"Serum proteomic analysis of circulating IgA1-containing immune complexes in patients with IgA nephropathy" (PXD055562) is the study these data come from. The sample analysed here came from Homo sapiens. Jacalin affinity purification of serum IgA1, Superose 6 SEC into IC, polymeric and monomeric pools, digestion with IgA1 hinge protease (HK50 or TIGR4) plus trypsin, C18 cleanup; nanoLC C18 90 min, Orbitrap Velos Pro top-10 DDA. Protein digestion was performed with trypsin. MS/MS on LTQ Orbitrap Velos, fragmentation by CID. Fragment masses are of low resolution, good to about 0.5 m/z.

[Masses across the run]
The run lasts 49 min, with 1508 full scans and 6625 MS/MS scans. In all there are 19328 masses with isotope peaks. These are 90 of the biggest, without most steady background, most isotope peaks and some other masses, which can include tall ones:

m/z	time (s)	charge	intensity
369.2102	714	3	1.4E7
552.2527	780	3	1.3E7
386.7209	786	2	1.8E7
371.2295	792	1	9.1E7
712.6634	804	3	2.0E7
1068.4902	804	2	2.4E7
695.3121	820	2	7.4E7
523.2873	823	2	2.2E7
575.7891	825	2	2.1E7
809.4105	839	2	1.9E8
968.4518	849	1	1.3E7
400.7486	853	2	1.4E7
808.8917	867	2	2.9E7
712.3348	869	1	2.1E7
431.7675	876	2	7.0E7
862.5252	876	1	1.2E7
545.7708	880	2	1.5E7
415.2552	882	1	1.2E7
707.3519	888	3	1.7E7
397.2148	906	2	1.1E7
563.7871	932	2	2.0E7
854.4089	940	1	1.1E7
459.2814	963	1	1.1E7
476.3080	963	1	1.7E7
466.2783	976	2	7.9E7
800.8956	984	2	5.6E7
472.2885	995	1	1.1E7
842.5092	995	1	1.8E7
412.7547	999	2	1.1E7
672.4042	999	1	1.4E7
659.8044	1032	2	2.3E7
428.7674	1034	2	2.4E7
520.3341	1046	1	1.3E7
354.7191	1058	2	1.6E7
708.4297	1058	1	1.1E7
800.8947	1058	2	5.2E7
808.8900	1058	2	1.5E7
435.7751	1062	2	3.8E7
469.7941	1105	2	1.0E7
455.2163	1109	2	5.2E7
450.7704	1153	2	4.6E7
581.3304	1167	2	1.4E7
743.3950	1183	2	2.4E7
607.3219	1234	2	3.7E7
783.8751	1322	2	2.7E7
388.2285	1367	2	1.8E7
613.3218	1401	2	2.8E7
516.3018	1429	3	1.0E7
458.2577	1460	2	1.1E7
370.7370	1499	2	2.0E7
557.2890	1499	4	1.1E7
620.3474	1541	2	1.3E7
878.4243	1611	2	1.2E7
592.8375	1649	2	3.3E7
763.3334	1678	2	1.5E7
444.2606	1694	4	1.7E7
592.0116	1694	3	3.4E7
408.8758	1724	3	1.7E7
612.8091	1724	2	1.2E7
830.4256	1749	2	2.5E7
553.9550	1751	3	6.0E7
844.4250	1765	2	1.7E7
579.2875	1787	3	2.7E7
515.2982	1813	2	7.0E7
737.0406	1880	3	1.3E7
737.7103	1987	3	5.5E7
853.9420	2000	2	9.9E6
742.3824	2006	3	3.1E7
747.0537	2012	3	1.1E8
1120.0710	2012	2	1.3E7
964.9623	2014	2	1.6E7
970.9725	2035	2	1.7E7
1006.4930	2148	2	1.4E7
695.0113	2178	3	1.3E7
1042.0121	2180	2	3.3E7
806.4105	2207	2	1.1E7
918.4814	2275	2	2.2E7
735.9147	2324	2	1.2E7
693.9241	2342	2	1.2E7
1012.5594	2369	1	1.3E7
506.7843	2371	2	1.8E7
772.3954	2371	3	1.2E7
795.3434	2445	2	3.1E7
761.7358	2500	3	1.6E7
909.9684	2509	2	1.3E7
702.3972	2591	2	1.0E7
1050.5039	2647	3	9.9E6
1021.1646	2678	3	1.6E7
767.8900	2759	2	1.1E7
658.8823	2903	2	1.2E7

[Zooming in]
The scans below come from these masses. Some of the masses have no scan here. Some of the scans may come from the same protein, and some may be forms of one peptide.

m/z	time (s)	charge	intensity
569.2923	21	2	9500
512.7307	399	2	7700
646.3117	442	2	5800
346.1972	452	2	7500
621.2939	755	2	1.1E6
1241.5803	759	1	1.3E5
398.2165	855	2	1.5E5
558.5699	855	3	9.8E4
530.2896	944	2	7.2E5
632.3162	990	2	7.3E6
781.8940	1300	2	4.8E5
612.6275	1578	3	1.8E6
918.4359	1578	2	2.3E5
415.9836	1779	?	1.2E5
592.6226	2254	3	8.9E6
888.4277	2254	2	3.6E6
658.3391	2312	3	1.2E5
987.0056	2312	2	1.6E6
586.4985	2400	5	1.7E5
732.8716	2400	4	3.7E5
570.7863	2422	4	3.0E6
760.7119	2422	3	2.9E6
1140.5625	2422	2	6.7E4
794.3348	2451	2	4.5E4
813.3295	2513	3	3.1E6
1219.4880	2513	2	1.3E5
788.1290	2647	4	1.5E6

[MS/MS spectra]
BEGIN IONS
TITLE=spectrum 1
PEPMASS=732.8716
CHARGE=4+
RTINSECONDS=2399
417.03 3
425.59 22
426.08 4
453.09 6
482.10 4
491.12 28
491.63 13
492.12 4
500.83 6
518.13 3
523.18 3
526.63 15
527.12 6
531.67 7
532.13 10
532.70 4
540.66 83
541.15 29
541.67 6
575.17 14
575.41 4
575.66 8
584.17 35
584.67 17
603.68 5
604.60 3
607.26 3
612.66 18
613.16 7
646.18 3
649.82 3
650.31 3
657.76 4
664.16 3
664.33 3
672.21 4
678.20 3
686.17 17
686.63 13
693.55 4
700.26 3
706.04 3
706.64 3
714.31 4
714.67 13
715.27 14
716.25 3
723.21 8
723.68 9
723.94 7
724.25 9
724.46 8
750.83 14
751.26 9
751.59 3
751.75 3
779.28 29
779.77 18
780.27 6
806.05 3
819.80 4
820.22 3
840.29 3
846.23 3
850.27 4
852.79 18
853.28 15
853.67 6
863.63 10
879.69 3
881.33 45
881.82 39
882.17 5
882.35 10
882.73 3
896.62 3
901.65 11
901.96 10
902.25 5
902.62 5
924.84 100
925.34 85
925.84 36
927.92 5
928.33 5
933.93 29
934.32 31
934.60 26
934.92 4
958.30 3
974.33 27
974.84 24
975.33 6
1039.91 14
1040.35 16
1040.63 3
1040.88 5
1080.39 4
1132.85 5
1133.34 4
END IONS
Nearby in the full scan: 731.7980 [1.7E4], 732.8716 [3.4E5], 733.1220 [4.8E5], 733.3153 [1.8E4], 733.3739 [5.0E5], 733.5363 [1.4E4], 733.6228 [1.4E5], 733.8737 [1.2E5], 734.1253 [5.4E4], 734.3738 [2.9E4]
Candidates: {"KPDVSHGEMVSGFGPIYNYKDTIVFK": "confident"}
Peak annotations: 540.66 = b10 2+, 584.17 = b11 2+, 664.33 = b6, 686.17 = b13 2+, 715.27 = b14 2+, 779.28 = y13 2+, 853.28 = y14 2+, 863.63 = y23 3+, 881.33 = y15 2+, 901.65 = b17 2+, 924.84 = y16 2+, 934.32 = y25 3+, 974.84 = y17 2+, 1039.91 = b19 2+ or y18 2+

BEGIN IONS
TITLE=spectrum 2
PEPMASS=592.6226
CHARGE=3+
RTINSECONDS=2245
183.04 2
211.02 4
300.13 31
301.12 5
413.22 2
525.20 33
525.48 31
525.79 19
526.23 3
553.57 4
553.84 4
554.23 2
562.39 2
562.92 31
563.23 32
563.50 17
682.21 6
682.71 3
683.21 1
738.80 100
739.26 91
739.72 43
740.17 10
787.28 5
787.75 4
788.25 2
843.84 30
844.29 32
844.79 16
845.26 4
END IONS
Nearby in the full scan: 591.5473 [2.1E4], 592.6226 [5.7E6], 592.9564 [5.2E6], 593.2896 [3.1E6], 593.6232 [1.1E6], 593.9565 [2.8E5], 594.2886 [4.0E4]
Candidates: {"KGDTFSCMVGHEALPLA": "probable"}
Peak annotations: 300.13 = y3, 413.22 = y4, 525.20 = b15 3+, 563.23 = b16 3+, 682.21 = b13 2+, 738.80 = b14 2+ or y14 2+, 739.26 = b7, 844.29 = b16 2+

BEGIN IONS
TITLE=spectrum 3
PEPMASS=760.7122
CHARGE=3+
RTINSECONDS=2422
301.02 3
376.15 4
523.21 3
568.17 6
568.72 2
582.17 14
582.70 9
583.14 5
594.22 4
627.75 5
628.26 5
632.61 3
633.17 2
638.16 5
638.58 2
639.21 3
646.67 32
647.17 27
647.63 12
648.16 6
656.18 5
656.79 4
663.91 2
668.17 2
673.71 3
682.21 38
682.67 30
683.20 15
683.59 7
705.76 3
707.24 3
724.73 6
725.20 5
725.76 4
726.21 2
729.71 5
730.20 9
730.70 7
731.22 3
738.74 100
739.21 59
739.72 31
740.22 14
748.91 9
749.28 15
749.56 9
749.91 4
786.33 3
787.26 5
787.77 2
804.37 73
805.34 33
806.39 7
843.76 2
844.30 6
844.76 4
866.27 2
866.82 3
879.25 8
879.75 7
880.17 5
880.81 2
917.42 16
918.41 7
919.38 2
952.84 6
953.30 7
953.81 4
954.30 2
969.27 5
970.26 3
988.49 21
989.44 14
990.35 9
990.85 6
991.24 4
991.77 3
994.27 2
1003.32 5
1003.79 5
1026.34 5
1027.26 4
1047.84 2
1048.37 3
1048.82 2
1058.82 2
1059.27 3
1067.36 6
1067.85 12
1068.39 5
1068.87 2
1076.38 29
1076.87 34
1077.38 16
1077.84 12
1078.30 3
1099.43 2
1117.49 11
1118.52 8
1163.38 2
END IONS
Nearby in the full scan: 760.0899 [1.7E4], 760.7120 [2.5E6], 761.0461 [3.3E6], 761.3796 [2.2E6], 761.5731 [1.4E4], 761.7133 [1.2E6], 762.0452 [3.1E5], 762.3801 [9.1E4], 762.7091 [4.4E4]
Compared with scan 2, the neutral mass is about 504.27 Da heavier. Shared peaks include that scan's b7 and b13 2+. Shifted by that mass: scan 2's y3 to 804.37 (y7 here), y4 to 917.42 (y8 here).
Candidates: {"KGDTFSCMVGHEALPLAFTQK": "confident"}
Peak annotations: 301.02 = b3, 376.15 = y3, 523.21 = y4, 582.17 = b11 2+, 594.22 = y5, 627.75 = y11 2+, 646.67 = b12 2+, 682.21 = b13 2+, 707.24 = y6, 730.20 = b14-NH3 2+ or b14-H2O 2+, 738.74 = b14 2+, 739.21 = b7, 786.33 = y7-H2O, 804.37 = y7, 805.34 = y7 isotope, 917.42 = y8, 918.41 = y8 isotope, 952.84 = b18 2+, 969.27 = b9, 970.26 = b9 isotope, 988.49 = y9, 989.44 = y9 isotope, 1026.34 = b10, 1027.26 = b10 isotope, 1076.87 = y20 2+, 1117.49 = y10, 1118.52 = y10 isotope, 1163.38 = b11

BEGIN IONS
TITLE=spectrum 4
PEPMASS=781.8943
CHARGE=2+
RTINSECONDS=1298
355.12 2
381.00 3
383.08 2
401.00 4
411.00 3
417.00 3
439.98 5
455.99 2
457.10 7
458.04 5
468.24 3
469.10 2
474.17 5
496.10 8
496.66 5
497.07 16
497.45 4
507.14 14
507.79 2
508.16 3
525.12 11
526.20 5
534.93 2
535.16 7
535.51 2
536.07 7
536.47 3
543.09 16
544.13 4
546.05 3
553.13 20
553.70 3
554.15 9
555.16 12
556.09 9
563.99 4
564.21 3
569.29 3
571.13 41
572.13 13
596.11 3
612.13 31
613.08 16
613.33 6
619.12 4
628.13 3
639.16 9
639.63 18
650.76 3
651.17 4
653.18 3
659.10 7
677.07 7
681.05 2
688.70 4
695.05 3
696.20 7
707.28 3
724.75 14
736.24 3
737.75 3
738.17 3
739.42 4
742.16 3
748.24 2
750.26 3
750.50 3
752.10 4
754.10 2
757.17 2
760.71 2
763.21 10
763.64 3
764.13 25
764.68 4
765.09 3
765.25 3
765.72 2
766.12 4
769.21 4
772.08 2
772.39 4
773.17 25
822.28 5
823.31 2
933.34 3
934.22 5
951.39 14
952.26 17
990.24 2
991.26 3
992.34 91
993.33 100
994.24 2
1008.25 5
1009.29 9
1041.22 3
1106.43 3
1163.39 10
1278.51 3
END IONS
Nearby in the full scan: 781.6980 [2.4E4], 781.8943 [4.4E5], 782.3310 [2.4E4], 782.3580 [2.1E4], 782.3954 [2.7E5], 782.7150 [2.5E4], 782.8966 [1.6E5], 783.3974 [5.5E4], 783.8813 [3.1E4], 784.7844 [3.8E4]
Candidates: {"GPRFPELGPDGHQR": "probable"}
Peak annotations: 497.07 = y4, 553.13 = y10 2+ or b11-H2O 2+, 555.16 = b5, 612.13 = y5, 613.08 = y5 isotope, 748.24 = y7-H2O, 933.34 = b9-H2O, 951.39 = b9, 1106.43 = b11-NH3

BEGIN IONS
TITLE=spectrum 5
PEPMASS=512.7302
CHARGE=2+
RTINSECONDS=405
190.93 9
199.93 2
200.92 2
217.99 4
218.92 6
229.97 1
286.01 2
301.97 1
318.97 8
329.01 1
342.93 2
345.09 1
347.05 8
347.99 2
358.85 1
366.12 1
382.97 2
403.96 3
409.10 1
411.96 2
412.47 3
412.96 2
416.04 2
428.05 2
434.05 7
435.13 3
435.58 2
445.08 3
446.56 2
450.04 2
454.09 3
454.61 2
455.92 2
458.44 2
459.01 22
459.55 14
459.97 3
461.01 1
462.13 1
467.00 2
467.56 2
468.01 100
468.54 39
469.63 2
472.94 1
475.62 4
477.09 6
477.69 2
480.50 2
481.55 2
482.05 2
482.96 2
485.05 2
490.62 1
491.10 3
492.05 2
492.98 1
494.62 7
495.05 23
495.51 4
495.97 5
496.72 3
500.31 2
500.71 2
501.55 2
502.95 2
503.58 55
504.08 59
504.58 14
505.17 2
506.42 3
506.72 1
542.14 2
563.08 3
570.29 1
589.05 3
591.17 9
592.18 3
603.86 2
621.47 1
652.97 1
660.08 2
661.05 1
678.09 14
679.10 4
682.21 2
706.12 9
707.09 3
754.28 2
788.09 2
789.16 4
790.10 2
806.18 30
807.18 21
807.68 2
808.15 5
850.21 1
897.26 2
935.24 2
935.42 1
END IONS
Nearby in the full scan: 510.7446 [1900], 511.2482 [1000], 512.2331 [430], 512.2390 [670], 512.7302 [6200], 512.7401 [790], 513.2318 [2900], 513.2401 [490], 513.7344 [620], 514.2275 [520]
Candidates: {"AFKDEDTQA": "probable"}
Peak annotations: 190.93 = a2, 199.93 = y2-H2O, 217.99 = y2, 218.92 = b2, 318.97 = y3, 347.05 = b3, 445.08 = b4-NH3, 459.01 = b8-H2O 2+, 468.01 = b8 2+ or y8-H2O 2+, 477.09 = y8 2+, 503.58 = prec-H2O 2+, 591.17 = b5, 592.18 = b5 isotope, 678.09 = y6, 679.10 = y6 isotope, 706.12 = b6, 707.09 = b6 isotope, 806.18 = y7

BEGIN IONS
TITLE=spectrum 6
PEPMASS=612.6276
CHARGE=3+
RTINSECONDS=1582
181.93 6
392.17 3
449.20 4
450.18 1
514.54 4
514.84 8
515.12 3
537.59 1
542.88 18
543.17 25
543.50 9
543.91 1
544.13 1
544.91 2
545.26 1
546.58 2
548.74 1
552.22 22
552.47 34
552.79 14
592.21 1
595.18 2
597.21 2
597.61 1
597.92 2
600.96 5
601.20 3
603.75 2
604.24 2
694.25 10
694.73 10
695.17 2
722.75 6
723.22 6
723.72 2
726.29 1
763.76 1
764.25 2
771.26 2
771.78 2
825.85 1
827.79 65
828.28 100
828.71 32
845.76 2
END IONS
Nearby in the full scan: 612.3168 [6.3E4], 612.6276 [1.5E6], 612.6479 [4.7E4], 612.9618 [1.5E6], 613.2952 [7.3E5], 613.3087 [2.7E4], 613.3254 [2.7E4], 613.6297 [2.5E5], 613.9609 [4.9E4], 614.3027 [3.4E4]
Candidates: {"KPDVSHGEM[Oxidation]VSGFGPIY": "probable"}
Peak annotations: 181.93 = y1, 392.17 = y3, 449.20 = y4, 450.18 = y4 isotope, 514.84 = b15 3+, 552.47 = b16 3+, 694.25 = b13 2+, 722.75 = b14 2+, 771.26 = b15 2+, 828.28 = b16 2+

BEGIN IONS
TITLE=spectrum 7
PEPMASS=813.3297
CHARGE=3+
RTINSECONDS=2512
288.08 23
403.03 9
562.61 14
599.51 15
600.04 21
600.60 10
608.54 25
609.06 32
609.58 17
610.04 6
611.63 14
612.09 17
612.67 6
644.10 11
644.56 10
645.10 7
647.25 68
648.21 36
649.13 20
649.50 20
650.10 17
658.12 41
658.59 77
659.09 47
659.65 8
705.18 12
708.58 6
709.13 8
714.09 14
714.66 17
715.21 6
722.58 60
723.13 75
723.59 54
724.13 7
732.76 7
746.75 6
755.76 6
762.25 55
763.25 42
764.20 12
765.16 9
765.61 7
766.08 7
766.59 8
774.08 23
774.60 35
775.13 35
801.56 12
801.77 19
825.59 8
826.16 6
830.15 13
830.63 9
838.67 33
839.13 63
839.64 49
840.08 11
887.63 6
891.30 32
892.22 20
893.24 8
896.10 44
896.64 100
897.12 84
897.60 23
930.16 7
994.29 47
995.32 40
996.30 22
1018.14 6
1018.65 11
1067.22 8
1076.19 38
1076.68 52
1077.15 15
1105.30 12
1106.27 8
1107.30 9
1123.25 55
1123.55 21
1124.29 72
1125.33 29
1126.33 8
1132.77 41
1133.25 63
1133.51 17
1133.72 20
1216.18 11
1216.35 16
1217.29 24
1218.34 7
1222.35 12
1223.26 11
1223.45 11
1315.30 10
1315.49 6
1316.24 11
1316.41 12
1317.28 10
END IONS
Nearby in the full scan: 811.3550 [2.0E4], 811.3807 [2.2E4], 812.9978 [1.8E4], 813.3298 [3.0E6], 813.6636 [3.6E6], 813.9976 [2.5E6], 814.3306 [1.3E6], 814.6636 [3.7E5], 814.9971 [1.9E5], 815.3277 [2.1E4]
Candidates: {"NTCNHDEDTWVECEDPFDLR": "confident"}
Peak annotations: 288.08 = y2, 403.03 = y3, 609.06 = b10 2+, 612.09 = y10 2+, 647.25 = y5, 648.21 = y5 isotope, 658.59 = b11 2+, 705.18 = y11 2+, 723.13 = b12 2+, 755.76 = y12 2+, 762.25 = y6, 774.60 = b13 2+, 839.13 = b14 2+, 891.30 = y7, 892.22 = y7 isotope, 896.64 = b15 2+, 994.29 = y8, 1018.65 = b17 2+, 1076.19 = b18 2+, 1105.30 = y9-H2O, 1106.27 = y9-H2O isotope, 1123.25 = y9, 1132.77 = b19 2+, 1216.35 = b10, 1222.35 = y10, 1223.26 = y10 isotope, 1315.30 = b11

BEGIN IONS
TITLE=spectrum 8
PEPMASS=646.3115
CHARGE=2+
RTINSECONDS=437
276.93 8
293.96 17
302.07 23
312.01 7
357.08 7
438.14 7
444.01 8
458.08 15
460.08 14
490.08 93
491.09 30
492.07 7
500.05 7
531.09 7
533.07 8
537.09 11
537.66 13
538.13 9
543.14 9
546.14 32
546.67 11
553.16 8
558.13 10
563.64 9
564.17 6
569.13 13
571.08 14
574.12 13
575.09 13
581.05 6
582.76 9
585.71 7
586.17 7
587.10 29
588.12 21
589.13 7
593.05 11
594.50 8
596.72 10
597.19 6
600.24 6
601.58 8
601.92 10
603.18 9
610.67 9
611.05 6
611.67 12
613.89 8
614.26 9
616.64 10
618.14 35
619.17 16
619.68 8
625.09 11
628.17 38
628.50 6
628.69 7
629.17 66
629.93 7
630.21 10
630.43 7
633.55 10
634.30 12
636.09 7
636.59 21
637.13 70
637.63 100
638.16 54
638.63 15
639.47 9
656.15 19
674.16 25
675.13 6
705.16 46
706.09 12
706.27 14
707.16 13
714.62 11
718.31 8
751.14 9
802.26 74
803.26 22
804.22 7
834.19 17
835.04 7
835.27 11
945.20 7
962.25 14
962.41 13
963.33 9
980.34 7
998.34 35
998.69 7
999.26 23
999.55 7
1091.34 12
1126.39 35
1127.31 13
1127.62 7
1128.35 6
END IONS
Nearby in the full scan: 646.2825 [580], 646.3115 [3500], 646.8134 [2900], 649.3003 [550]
Candidates: {"VTEQESKPVQM[Oxidation]": "probable"}
Peak annotations: 276.93 = y2-NH3, 293.96 = y2, 302.07 = a3, 312.01 = b3-H2O, 458.08 = b4, 490.08 = y4, 491.09 = y4 isotope, 546.14 = y9 2+, 569.13 = b5-H2O, 587.10 = b5, 596.72 = y10 2+, 618.14 = y5, 619.17 = y5 isotope, 637.63 = prec-H2O 2+, 656.15 = b6-H2O, 674.16 = b6, 675.13 = b6 isotope, 705.16 = y6, 706.09 = y6 isotope, 802.26 = b7, 803.26 = b7 isotope, 834.19 = y7, 835.04 = y7 isotope, 945.20 = y8-NH3, 962.25 = y8, 980.34 = b9-H2O, 998.34 = b9, 1091.34 = y9, 1126.39 = b10, 1127.31 = b10 isotope

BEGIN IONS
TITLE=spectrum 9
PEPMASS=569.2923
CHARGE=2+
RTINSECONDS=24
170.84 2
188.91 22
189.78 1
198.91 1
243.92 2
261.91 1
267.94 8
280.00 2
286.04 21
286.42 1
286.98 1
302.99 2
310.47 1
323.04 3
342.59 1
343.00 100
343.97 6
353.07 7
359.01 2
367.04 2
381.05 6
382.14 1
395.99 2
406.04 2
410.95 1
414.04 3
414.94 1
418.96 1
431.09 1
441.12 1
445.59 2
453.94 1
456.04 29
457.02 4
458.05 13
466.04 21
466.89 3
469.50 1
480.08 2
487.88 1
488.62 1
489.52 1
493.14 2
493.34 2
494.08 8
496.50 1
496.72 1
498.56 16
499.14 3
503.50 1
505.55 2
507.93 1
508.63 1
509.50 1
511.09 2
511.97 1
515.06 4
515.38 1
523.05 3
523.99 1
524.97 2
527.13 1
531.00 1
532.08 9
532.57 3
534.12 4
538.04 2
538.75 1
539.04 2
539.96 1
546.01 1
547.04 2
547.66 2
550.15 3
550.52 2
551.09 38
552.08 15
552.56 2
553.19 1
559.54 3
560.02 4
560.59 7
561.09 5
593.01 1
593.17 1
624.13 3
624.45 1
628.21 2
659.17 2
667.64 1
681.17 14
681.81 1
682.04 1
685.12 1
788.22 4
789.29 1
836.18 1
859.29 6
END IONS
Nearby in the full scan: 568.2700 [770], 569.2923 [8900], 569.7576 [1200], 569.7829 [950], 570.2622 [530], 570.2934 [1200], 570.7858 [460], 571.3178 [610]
Candidates: {"WRLTSSEMK": "likely"}
Peak annotations: 343.00 = b2, 456.04 = b3, 457.02 = b3 isotope, 494.08 = y4, 539.04 = b4-H2O, 539.96 = b4-H2O isotope

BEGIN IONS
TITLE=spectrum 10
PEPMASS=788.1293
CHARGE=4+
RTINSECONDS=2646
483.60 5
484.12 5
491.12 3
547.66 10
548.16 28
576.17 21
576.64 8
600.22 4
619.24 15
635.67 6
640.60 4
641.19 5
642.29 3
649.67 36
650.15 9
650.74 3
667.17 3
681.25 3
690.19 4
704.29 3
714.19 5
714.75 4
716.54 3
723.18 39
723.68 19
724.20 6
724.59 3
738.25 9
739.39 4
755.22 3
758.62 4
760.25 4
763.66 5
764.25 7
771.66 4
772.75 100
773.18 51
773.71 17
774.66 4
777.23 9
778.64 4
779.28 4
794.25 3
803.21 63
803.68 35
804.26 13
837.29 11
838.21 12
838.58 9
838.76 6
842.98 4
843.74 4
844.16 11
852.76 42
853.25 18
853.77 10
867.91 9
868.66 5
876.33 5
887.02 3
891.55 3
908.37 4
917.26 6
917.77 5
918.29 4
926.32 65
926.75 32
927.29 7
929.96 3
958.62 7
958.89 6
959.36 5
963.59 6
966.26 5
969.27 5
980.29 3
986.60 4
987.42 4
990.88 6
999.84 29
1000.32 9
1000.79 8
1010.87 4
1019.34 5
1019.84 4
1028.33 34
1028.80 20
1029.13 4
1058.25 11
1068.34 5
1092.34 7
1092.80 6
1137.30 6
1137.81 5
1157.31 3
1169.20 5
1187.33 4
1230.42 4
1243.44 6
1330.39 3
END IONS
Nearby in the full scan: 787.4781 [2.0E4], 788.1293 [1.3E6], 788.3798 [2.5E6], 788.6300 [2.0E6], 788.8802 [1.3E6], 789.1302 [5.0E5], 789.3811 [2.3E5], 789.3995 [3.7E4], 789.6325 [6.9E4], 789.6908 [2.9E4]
Candidates: no peptide assigned

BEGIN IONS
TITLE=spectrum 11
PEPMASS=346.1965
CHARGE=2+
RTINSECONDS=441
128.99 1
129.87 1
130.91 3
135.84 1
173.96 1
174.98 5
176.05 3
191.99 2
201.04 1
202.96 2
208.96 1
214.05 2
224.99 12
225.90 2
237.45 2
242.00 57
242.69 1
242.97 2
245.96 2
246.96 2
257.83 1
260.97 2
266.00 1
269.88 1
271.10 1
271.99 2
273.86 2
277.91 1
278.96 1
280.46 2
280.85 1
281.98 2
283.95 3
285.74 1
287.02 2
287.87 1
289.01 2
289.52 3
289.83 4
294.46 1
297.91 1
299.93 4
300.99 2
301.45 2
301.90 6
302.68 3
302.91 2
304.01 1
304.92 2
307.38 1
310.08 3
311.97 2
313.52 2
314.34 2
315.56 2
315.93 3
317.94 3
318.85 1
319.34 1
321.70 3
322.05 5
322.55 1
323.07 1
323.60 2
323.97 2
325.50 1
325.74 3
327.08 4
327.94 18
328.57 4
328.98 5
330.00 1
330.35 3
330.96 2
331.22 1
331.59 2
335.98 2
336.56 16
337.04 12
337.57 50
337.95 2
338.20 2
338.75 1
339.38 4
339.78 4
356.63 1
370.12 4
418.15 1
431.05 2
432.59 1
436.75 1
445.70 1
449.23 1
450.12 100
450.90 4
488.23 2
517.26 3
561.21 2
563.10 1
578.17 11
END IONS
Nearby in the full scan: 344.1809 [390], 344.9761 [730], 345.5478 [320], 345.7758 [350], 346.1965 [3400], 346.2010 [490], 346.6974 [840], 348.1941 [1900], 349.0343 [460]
Candidates: {"GAILCSK": "possible"}
Peak annotations: 242.00 = b3, 337.57 = prec-H2O 2+, 450.12 = y4

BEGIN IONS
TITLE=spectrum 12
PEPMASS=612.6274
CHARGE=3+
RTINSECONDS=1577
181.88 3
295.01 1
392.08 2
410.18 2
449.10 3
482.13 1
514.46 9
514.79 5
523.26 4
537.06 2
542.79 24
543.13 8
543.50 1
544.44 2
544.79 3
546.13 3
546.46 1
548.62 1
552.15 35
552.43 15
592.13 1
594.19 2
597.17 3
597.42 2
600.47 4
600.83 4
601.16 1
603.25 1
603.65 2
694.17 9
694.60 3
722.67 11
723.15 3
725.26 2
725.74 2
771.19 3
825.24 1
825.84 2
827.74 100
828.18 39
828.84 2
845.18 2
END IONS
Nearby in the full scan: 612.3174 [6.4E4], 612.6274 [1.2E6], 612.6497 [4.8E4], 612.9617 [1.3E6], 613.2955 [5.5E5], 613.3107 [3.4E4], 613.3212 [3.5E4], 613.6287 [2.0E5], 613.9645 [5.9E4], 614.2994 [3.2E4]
The same precursor as scan 6 and at about the same time. The peaks in common include scan 6's b13 2+, b14 2+, b15 2+, b15 3+, b16 3+, y1, y3 and y4.
Candidates: {"KPDVSHGEM[Oxidation]VSGFGPIY": "likely"}
Peak annotations: 181.88 = y1, 392.08 = y3, 449.10 = y4, 514.46 = b15 3+, 552.15 = b16 3+, 694.17 = b13 2+, 722.67 = b14 2+, 771.19 = b15 2+, 827.74 = b16 2+

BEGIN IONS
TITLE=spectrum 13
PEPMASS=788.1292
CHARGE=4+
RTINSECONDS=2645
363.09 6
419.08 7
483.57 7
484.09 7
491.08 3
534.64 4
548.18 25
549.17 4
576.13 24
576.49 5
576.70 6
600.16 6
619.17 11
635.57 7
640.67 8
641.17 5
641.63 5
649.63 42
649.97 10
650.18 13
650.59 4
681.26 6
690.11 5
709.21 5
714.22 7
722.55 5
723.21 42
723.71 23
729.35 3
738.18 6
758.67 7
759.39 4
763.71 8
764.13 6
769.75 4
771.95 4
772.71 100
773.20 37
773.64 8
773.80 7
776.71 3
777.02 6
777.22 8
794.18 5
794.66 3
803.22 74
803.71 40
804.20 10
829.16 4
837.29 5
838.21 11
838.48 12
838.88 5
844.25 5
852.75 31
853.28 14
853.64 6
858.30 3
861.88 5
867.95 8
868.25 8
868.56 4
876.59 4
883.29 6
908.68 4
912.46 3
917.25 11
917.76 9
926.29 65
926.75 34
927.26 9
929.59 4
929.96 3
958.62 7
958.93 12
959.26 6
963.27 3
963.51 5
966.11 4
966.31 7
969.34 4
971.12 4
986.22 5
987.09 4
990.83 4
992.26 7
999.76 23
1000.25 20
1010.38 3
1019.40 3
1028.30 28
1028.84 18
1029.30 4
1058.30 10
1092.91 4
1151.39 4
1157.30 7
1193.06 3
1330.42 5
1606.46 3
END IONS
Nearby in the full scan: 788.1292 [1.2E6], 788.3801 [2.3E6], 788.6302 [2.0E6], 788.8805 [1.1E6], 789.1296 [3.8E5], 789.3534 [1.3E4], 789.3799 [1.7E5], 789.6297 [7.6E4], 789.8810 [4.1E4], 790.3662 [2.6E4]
Candidates: no confident match

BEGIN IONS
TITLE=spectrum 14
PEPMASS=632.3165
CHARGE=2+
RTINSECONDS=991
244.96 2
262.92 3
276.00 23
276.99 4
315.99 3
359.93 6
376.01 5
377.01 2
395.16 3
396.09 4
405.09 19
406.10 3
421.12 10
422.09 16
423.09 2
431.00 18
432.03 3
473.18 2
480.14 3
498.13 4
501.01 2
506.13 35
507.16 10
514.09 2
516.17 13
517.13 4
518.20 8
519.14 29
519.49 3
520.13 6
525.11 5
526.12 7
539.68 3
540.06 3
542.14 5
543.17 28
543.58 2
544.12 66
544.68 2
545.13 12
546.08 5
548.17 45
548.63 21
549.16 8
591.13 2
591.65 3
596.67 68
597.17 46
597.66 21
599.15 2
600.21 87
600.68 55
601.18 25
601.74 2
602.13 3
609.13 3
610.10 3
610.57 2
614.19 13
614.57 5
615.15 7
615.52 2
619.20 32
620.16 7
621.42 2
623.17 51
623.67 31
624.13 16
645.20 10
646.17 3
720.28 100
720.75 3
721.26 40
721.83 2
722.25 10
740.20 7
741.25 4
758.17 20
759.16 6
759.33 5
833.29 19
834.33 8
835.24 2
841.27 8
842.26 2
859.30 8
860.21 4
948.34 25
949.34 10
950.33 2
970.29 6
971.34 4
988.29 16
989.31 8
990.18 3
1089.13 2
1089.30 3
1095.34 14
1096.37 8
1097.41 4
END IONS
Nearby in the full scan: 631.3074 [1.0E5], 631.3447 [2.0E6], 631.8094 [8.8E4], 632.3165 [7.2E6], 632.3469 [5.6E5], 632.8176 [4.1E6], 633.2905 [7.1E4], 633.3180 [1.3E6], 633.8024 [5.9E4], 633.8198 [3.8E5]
Candidates: {"VSEINPTTQM[Oxidation]K": "confident"}
Peak annotations: 276.00 = y2-H2O, 315.99 = b3, 405.09 = y3-NH3, 406.10 = y3-NH3 isotope, 422.09 = y3, 423.09 = y3 isotope, 525.11 = b5-H2O, 526.12 = b5-NH3, 543.17 = b5, 623.17 = prec-H2O 2+, 721.26 = y6, 948.34 = y8, 949.34 = y8 isotope, 970.29 = b9, 971.34 = b9 isotope

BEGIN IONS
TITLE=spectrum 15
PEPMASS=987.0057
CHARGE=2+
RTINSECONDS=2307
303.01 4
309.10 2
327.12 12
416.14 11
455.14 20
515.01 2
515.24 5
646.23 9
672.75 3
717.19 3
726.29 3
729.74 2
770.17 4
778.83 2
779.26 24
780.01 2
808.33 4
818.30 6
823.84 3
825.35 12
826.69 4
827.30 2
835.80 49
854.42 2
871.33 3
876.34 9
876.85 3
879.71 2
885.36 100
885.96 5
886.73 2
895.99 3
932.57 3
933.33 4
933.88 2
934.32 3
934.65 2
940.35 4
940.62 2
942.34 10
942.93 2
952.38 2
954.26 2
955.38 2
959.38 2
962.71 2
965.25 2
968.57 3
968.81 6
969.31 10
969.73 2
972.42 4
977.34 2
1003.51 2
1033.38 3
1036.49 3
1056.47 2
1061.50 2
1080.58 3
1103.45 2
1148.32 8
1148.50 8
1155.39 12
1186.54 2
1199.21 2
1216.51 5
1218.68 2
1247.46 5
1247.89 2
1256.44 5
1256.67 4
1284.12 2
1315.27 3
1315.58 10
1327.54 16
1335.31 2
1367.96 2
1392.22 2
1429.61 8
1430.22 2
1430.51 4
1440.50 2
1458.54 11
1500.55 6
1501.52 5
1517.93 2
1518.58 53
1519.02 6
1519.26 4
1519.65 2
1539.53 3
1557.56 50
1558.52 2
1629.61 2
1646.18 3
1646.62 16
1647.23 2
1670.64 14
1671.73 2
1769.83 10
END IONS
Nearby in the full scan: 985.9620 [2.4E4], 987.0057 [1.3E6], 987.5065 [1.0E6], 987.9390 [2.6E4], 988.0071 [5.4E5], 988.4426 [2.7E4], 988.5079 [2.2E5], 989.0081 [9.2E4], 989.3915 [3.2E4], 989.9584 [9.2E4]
Candidates: {"NVLQPSSVDSQTAMVLVNA": "confident"}
Peak annotations: 303.01 = y3, 309.10 = b3-H2O, 327.12 = b3, 416.14 = y4, 455.14 = b4, 515.24 = y5, 646.23 = y6, 717.19 = y7, 726.29 = b7, 808.33 = b8-NH3, 818.30 = y8, 825.35 = b8, 940.35 = b9, 1033.38 = y10, 1148.50 = y11, 1155.39 = b11, 1247.46 = y12, 1256.44 = b12, 1327.54 = b13, 1440.50 = b14-H2O, 1458.54 = b14, 1500.55 = y15-H2O, 1518.58 = y15, 1539.53 = b15-H2O, 1557.56 = b15, 1558.52 = b15 isotope, 1629.61 = y16-NH3, 1646.62 = y16, 1670.64 = b16, 1671.73 = b16 isotope, 1769.83 = b17

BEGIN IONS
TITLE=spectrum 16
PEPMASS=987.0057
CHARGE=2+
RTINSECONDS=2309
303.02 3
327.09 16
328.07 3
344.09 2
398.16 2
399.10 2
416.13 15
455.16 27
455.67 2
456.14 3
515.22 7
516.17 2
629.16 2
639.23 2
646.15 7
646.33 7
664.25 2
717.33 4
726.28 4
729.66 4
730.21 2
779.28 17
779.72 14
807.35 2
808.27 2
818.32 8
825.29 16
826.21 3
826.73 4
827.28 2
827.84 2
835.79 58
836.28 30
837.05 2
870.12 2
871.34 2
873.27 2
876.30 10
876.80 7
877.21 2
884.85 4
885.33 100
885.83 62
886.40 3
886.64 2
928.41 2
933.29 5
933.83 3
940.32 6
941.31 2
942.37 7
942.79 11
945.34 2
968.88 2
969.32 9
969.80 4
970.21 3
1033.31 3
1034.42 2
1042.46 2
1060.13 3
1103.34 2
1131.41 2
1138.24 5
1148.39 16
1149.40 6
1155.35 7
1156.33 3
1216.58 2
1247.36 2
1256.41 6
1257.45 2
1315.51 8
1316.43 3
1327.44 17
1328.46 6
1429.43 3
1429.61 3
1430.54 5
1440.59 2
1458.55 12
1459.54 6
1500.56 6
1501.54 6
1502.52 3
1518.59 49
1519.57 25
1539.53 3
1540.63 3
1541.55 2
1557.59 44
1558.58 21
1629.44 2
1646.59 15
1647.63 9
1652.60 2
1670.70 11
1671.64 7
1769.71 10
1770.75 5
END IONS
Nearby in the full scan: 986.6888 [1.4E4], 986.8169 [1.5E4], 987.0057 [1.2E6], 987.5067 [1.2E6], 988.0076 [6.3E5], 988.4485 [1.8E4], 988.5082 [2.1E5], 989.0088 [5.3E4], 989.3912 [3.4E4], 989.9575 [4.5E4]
Same precursor as scan 15 and at about the same time. The peaks in common include scan 15's y5, y6, y7, y8, y10, y11, y15 and y16.
Candidates: {"NVLQPSSVDSQTAMVLVNA": "confident"}
Peak annotations: 303.02 = y3, 327.09 = b3, 398.16 = y4-H2O, 399.10 = y4-NH3, 416.13 = y4, 455.16 = b4, 515.22 = y5, 516.17 = y5 isotope, 629.16 = y6-NH3, 639.23 = b6, 646.33 = y6, 717.33 = y7, 726.28 = b7, 807.35 = b8-H2O, 808.27 = b8-NH3, 818.32 = y8, 825.29 = b8, 826.21 = b8 isotope, 928.41 = y9-H2O, 940.32 = b9, 941.31 = b9 isotope, 1033.31 = y10, 1034.42 = y10 isotope, 1131.41 = y11-NH3, 1148.39 = y11, 1149.40 = y11 isotope, 1155.35 = b11, 1156.33 = b11 isotope, 1256.41 = b12, 1257.45 = b12 isotope, 1327.44 = b13, 1328.46 = b13 isotope, 1430.54 = a14, 1440.59 = b14-H2O, 1458.55 = b14, 1459.54 = b14 isotope, 1500.56 = y15-H2O, 1518.59 = y15, 1519.57 = y15 isotope, 1539.53 = b15-H2O, 1557.59 = b15, 1558.58 = b15 isotope, 1646.59 = y16, 1647.63 = y16 isotope, 1652.60 = b16-H2O, 1670.70 = b16, 1671.64 = b16 isotope, 1769.71 = b17, 1770.75 = b17 isotope

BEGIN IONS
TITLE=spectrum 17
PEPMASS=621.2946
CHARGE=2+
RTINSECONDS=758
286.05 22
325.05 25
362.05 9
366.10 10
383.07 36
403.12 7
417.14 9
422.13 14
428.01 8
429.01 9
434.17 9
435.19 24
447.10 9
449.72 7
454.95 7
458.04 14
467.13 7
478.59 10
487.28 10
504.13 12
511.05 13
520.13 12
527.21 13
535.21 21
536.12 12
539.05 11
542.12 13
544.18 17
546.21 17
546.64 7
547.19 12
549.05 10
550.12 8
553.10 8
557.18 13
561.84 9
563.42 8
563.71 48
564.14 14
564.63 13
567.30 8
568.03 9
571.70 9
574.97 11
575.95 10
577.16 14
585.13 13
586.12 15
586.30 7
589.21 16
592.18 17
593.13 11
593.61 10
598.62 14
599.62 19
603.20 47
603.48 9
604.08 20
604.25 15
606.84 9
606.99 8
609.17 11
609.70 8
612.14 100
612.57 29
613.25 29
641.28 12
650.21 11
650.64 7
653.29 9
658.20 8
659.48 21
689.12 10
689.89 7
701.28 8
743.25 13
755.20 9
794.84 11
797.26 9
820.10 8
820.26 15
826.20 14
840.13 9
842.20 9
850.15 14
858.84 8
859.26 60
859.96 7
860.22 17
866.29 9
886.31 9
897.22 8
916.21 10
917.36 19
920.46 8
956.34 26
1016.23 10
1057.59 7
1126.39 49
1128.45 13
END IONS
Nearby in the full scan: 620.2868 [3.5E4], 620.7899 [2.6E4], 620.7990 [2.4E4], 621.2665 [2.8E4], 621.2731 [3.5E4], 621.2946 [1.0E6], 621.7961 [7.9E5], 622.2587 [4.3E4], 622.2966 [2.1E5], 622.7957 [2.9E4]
Candidates: {"DVAPQGKDM[Oxidation]PPA": "probable"}
Peak annotations: 286.05 = b3, 366.10 = y7 2+ or b4-NH3, 383.07 = b4, 546.21 = y5, 563.71 = y11 2+, 612.14 = prec-H2O 2+, 859.26 = y8, 956.34 = y9, 1126.39 = y11

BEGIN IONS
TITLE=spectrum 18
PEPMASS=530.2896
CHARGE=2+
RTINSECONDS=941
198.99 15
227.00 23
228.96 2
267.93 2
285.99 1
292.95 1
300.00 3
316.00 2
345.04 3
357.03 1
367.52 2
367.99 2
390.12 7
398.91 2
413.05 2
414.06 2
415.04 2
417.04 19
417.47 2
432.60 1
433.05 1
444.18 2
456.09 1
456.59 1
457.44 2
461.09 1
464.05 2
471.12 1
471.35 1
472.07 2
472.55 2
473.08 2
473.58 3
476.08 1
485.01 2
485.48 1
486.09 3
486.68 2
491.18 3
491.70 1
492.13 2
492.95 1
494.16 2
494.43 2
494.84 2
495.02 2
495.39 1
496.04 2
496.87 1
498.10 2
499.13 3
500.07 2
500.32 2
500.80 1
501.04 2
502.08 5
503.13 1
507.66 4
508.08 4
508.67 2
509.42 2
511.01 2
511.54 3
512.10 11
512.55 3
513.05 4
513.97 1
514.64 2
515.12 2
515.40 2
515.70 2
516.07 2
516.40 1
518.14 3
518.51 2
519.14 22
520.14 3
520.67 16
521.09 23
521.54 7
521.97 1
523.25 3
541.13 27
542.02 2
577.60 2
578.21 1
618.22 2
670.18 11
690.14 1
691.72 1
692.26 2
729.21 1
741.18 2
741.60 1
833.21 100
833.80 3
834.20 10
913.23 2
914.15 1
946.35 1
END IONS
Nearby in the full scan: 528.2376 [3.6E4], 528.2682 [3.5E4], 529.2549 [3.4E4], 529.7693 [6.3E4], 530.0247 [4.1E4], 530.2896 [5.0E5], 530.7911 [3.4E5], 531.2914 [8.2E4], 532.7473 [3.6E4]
Candidates: {"ILYEPPAEK": "confident"}
Peak annotations: 198.99 = a2, 227.00 = b2, 390.12 = b3, 417.04 = y7 2+, 473.58 = y8 2+, 491.18 = a4, 519.14 = b4, 520.14 = b4 isotope, 521.09 = prec-H2O 2+, 541.13 = y5, 542.02 = y5 isotope, 670.18 = y6, 833.21 = y7

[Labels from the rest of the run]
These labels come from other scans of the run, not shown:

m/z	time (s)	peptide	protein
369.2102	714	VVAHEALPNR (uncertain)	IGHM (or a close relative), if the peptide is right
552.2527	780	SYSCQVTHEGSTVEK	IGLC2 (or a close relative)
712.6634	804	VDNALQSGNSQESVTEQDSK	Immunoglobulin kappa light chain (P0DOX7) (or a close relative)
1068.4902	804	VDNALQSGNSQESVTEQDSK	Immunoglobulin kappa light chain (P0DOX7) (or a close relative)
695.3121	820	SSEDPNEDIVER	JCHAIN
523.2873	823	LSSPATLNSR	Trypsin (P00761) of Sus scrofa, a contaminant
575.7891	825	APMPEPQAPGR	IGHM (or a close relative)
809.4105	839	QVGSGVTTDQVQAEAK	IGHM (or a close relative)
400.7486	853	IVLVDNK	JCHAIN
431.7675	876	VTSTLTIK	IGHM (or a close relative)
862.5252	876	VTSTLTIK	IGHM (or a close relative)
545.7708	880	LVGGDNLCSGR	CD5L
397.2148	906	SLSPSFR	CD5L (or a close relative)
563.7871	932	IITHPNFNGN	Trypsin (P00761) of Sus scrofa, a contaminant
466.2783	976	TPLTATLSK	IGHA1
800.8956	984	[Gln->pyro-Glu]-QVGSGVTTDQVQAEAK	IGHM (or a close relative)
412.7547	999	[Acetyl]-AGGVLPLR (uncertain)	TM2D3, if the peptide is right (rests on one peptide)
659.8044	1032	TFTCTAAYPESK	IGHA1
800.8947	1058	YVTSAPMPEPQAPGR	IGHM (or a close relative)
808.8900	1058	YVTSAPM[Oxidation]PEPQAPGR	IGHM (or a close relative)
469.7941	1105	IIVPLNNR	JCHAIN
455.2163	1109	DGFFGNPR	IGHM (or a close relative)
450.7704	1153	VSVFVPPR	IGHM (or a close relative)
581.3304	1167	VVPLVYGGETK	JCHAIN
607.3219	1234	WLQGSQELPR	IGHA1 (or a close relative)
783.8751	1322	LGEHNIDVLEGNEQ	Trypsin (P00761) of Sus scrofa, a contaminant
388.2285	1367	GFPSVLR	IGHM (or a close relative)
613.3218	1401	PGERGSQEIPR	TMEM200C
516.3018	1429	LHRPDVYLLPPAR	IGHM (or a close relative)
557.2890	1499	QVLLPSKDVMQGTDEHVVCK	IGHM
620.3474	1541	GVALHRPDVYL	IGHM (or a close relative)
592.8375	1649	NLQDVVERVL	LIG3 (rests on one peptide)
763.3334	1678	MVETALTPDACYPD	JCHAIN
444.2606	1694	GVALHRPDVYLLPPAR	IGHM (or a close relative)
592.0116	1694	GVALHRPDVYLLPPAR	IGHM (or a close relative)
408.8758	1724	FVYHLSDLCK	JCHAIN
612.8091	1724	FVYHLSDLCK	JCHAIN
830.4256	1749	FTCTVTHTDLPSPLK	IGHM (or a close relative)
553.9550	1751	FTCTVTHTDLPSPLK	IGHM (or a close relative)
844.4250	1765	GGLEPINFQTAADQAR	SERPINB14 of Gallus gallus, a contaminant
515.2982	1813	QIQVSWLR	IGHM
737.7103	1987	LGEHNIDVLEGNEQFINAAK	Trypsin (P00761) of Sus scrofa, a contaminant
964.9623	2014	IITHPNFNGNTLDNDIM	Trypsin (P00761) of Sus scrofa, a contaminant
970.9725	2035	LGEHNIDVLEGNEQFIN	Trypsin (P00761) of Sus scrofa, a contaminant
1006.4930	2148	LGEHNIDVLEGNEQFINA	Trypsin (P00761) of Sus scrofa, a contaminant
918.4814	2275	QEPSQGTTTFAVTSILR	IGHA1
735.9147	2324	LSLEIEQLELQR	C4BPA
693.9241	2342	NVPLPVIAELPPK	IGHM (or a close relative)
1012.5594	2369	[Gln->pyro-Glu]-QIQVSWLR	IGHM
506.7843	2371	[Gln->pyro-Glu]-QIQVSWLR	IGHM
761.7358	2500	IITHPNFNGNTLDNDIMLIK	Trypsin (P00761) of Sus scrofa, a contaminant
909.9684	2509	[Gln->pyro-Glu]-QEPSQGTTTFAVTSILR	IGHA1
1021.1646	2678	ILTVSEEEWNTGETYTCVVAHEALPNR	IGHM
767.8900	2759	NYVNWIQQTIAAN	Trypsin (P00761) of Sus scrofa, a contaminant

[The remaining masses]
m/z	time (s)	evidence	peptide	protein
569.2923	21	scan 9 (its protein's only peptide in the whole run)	WRLTSSEMK (uncertain)	F5, if the peptide is right (rests on one peptide)
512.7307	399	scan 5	AFKDEDTQA	SERPINB14 of Gallus gallus, a contaminant
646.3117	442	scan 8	VTEQESKPVQM[Oxidation]	SERPINB14 of Gallus gallus, a contaminant
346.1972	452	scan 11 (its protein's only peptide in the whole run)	GAILCSK (uncertain)	THAP9, if the peptide is right (rests on one peptide)
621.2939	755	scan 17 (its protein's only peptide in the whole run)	DVAPQGKDM[Oxidation]PPA	OTOP1 (rests on one peptide)
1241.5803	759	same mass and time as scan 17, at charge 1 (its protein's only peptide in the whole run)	DVAPQGKDM[Oxidation]PPA	OTOP1 (rests on one peptide)
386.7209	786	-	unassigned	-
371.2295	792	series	likely an ethoxylated polymer, one of a series 44.026 Da apart in neutral mass	-
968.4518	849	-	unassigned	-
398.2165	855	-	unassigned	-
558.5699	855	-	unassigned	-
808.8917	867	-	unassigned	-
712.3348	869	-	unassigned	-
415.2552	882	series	likely an ethoxylated polymer, one of a series 44.026 Da apart in neutral mass	-
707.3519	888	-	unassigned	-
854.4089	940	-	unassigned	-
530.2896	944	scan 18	ILYEPPAEK	CD5L
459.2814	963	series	likely an ethoxylated polymer, one of a series 44.026 Da apart in neutral mass	-
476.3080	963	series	likely an ethoxylated polymer, one of a series 44.026 Da apart in neutral mass	-
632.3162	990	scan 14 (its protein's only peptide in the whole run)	VSEINPTTQM[Oxidation]K	KNG1 (rests on one peptide)
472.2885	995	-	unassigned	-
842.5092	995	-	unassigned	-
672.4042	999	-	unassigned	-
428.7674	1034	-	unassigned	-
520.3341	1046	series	likely an ethoxylated polymer, one of a series 44.026 Da apart in neutral mass	-
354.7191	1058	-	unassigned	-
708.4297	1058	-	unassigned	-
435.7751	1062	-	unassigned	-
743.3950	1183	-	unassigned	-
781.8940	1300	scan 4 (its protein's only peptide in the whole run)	GPRFPELGPDGHQR	FAM83H (rests on one peptide)
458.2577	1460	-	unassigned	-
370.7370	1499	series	likely an ethoxylated polymer, one of a series 44.026 Da apart in neutral mass	-
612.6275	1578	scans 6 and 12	KPDVSHGEM[Oxidation]VSGFGPIY	C4BPA
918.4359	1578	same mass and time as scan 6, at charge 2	KPDVSHGEM[Oxidation]VSGFGPIY	C4BPA
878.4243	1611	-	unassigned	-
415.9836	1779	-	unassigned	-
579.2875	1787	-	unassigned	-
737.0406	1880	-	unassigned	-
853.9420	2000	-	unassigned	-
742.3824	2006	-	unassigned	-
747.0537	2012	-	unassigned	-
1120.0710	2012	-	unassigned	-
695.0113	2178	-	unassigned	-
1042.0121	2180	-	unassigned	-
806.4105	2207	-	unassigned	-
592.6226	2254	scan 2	KGDTFSCMVGHEALPLA	IGHA1
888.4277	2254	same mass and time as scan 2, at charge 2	KGDTFSCMVGHEALPLA	IGHA1
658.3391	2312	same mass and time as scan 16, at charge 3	NVLQPSSVDSQTAMVLVNA	SERPINB14 of Gallus gallus, a contaminant
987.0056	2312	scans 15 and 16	NVLQPSSVDSQTAMVLVNA	SERPINB14 of Gallus gallus, a contaminant
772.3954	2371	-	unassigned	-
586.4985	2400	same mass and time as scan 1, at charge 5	KPDVSHGEMVSGFGPIYNYKDTIVFK	C4BPA
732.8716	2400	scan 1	KPDVSHGEMVSGFGPIYNYKDTIVFK	C4BPA
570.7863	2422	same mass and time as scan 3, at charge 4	KGDTFSCMVGHEALPLAFTQK	IGHA1
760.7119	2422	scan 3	KGDTFSCMVGHEALPLAFTQK	IGHA1
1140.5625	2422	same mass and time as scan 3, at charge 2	KGDTFSCMVGHEALPLAFTQK	IGHA1
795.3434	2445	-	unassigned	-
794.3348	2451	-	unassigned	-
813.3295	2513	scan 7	NTCNHDEDTWVECEDPFDLR	CD5L
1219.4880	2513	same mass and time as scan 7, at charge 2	NTCNHDEDTWVECEDPFDLR	CD5L
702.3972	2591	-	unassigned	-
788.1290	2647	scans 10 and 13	unassigned	-
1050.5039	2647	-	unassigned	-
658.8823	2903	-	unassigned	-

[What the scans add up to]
- Scans 1 and 6: 2 peptides of C4b-binding protein alpha chain (C4BPA, P04003). These scans cover residues 241-266 of its 597 residues. Scan 12 may belong here too.
- Scans 2 and 3: 2 peptides of Immunoglobulin heavy constant alpha 1 (IGHA1, P01876). These scans cover residues 307-327 of its 398 residues.
- Scans 5, 8, 15 and 16: 3 peptides of Ovalbumin (SERPINB14, P01012, Gallus gallus), a common contaminant. These scans cover residues 160-178, 188-196 and 201-211 of its 386 residues.
- Scans 7 and 18: 2 peptides of CD5 antigen-like (CD5L, O43866). These scans cover residues 77-85 and 226-245 of its 347 residues.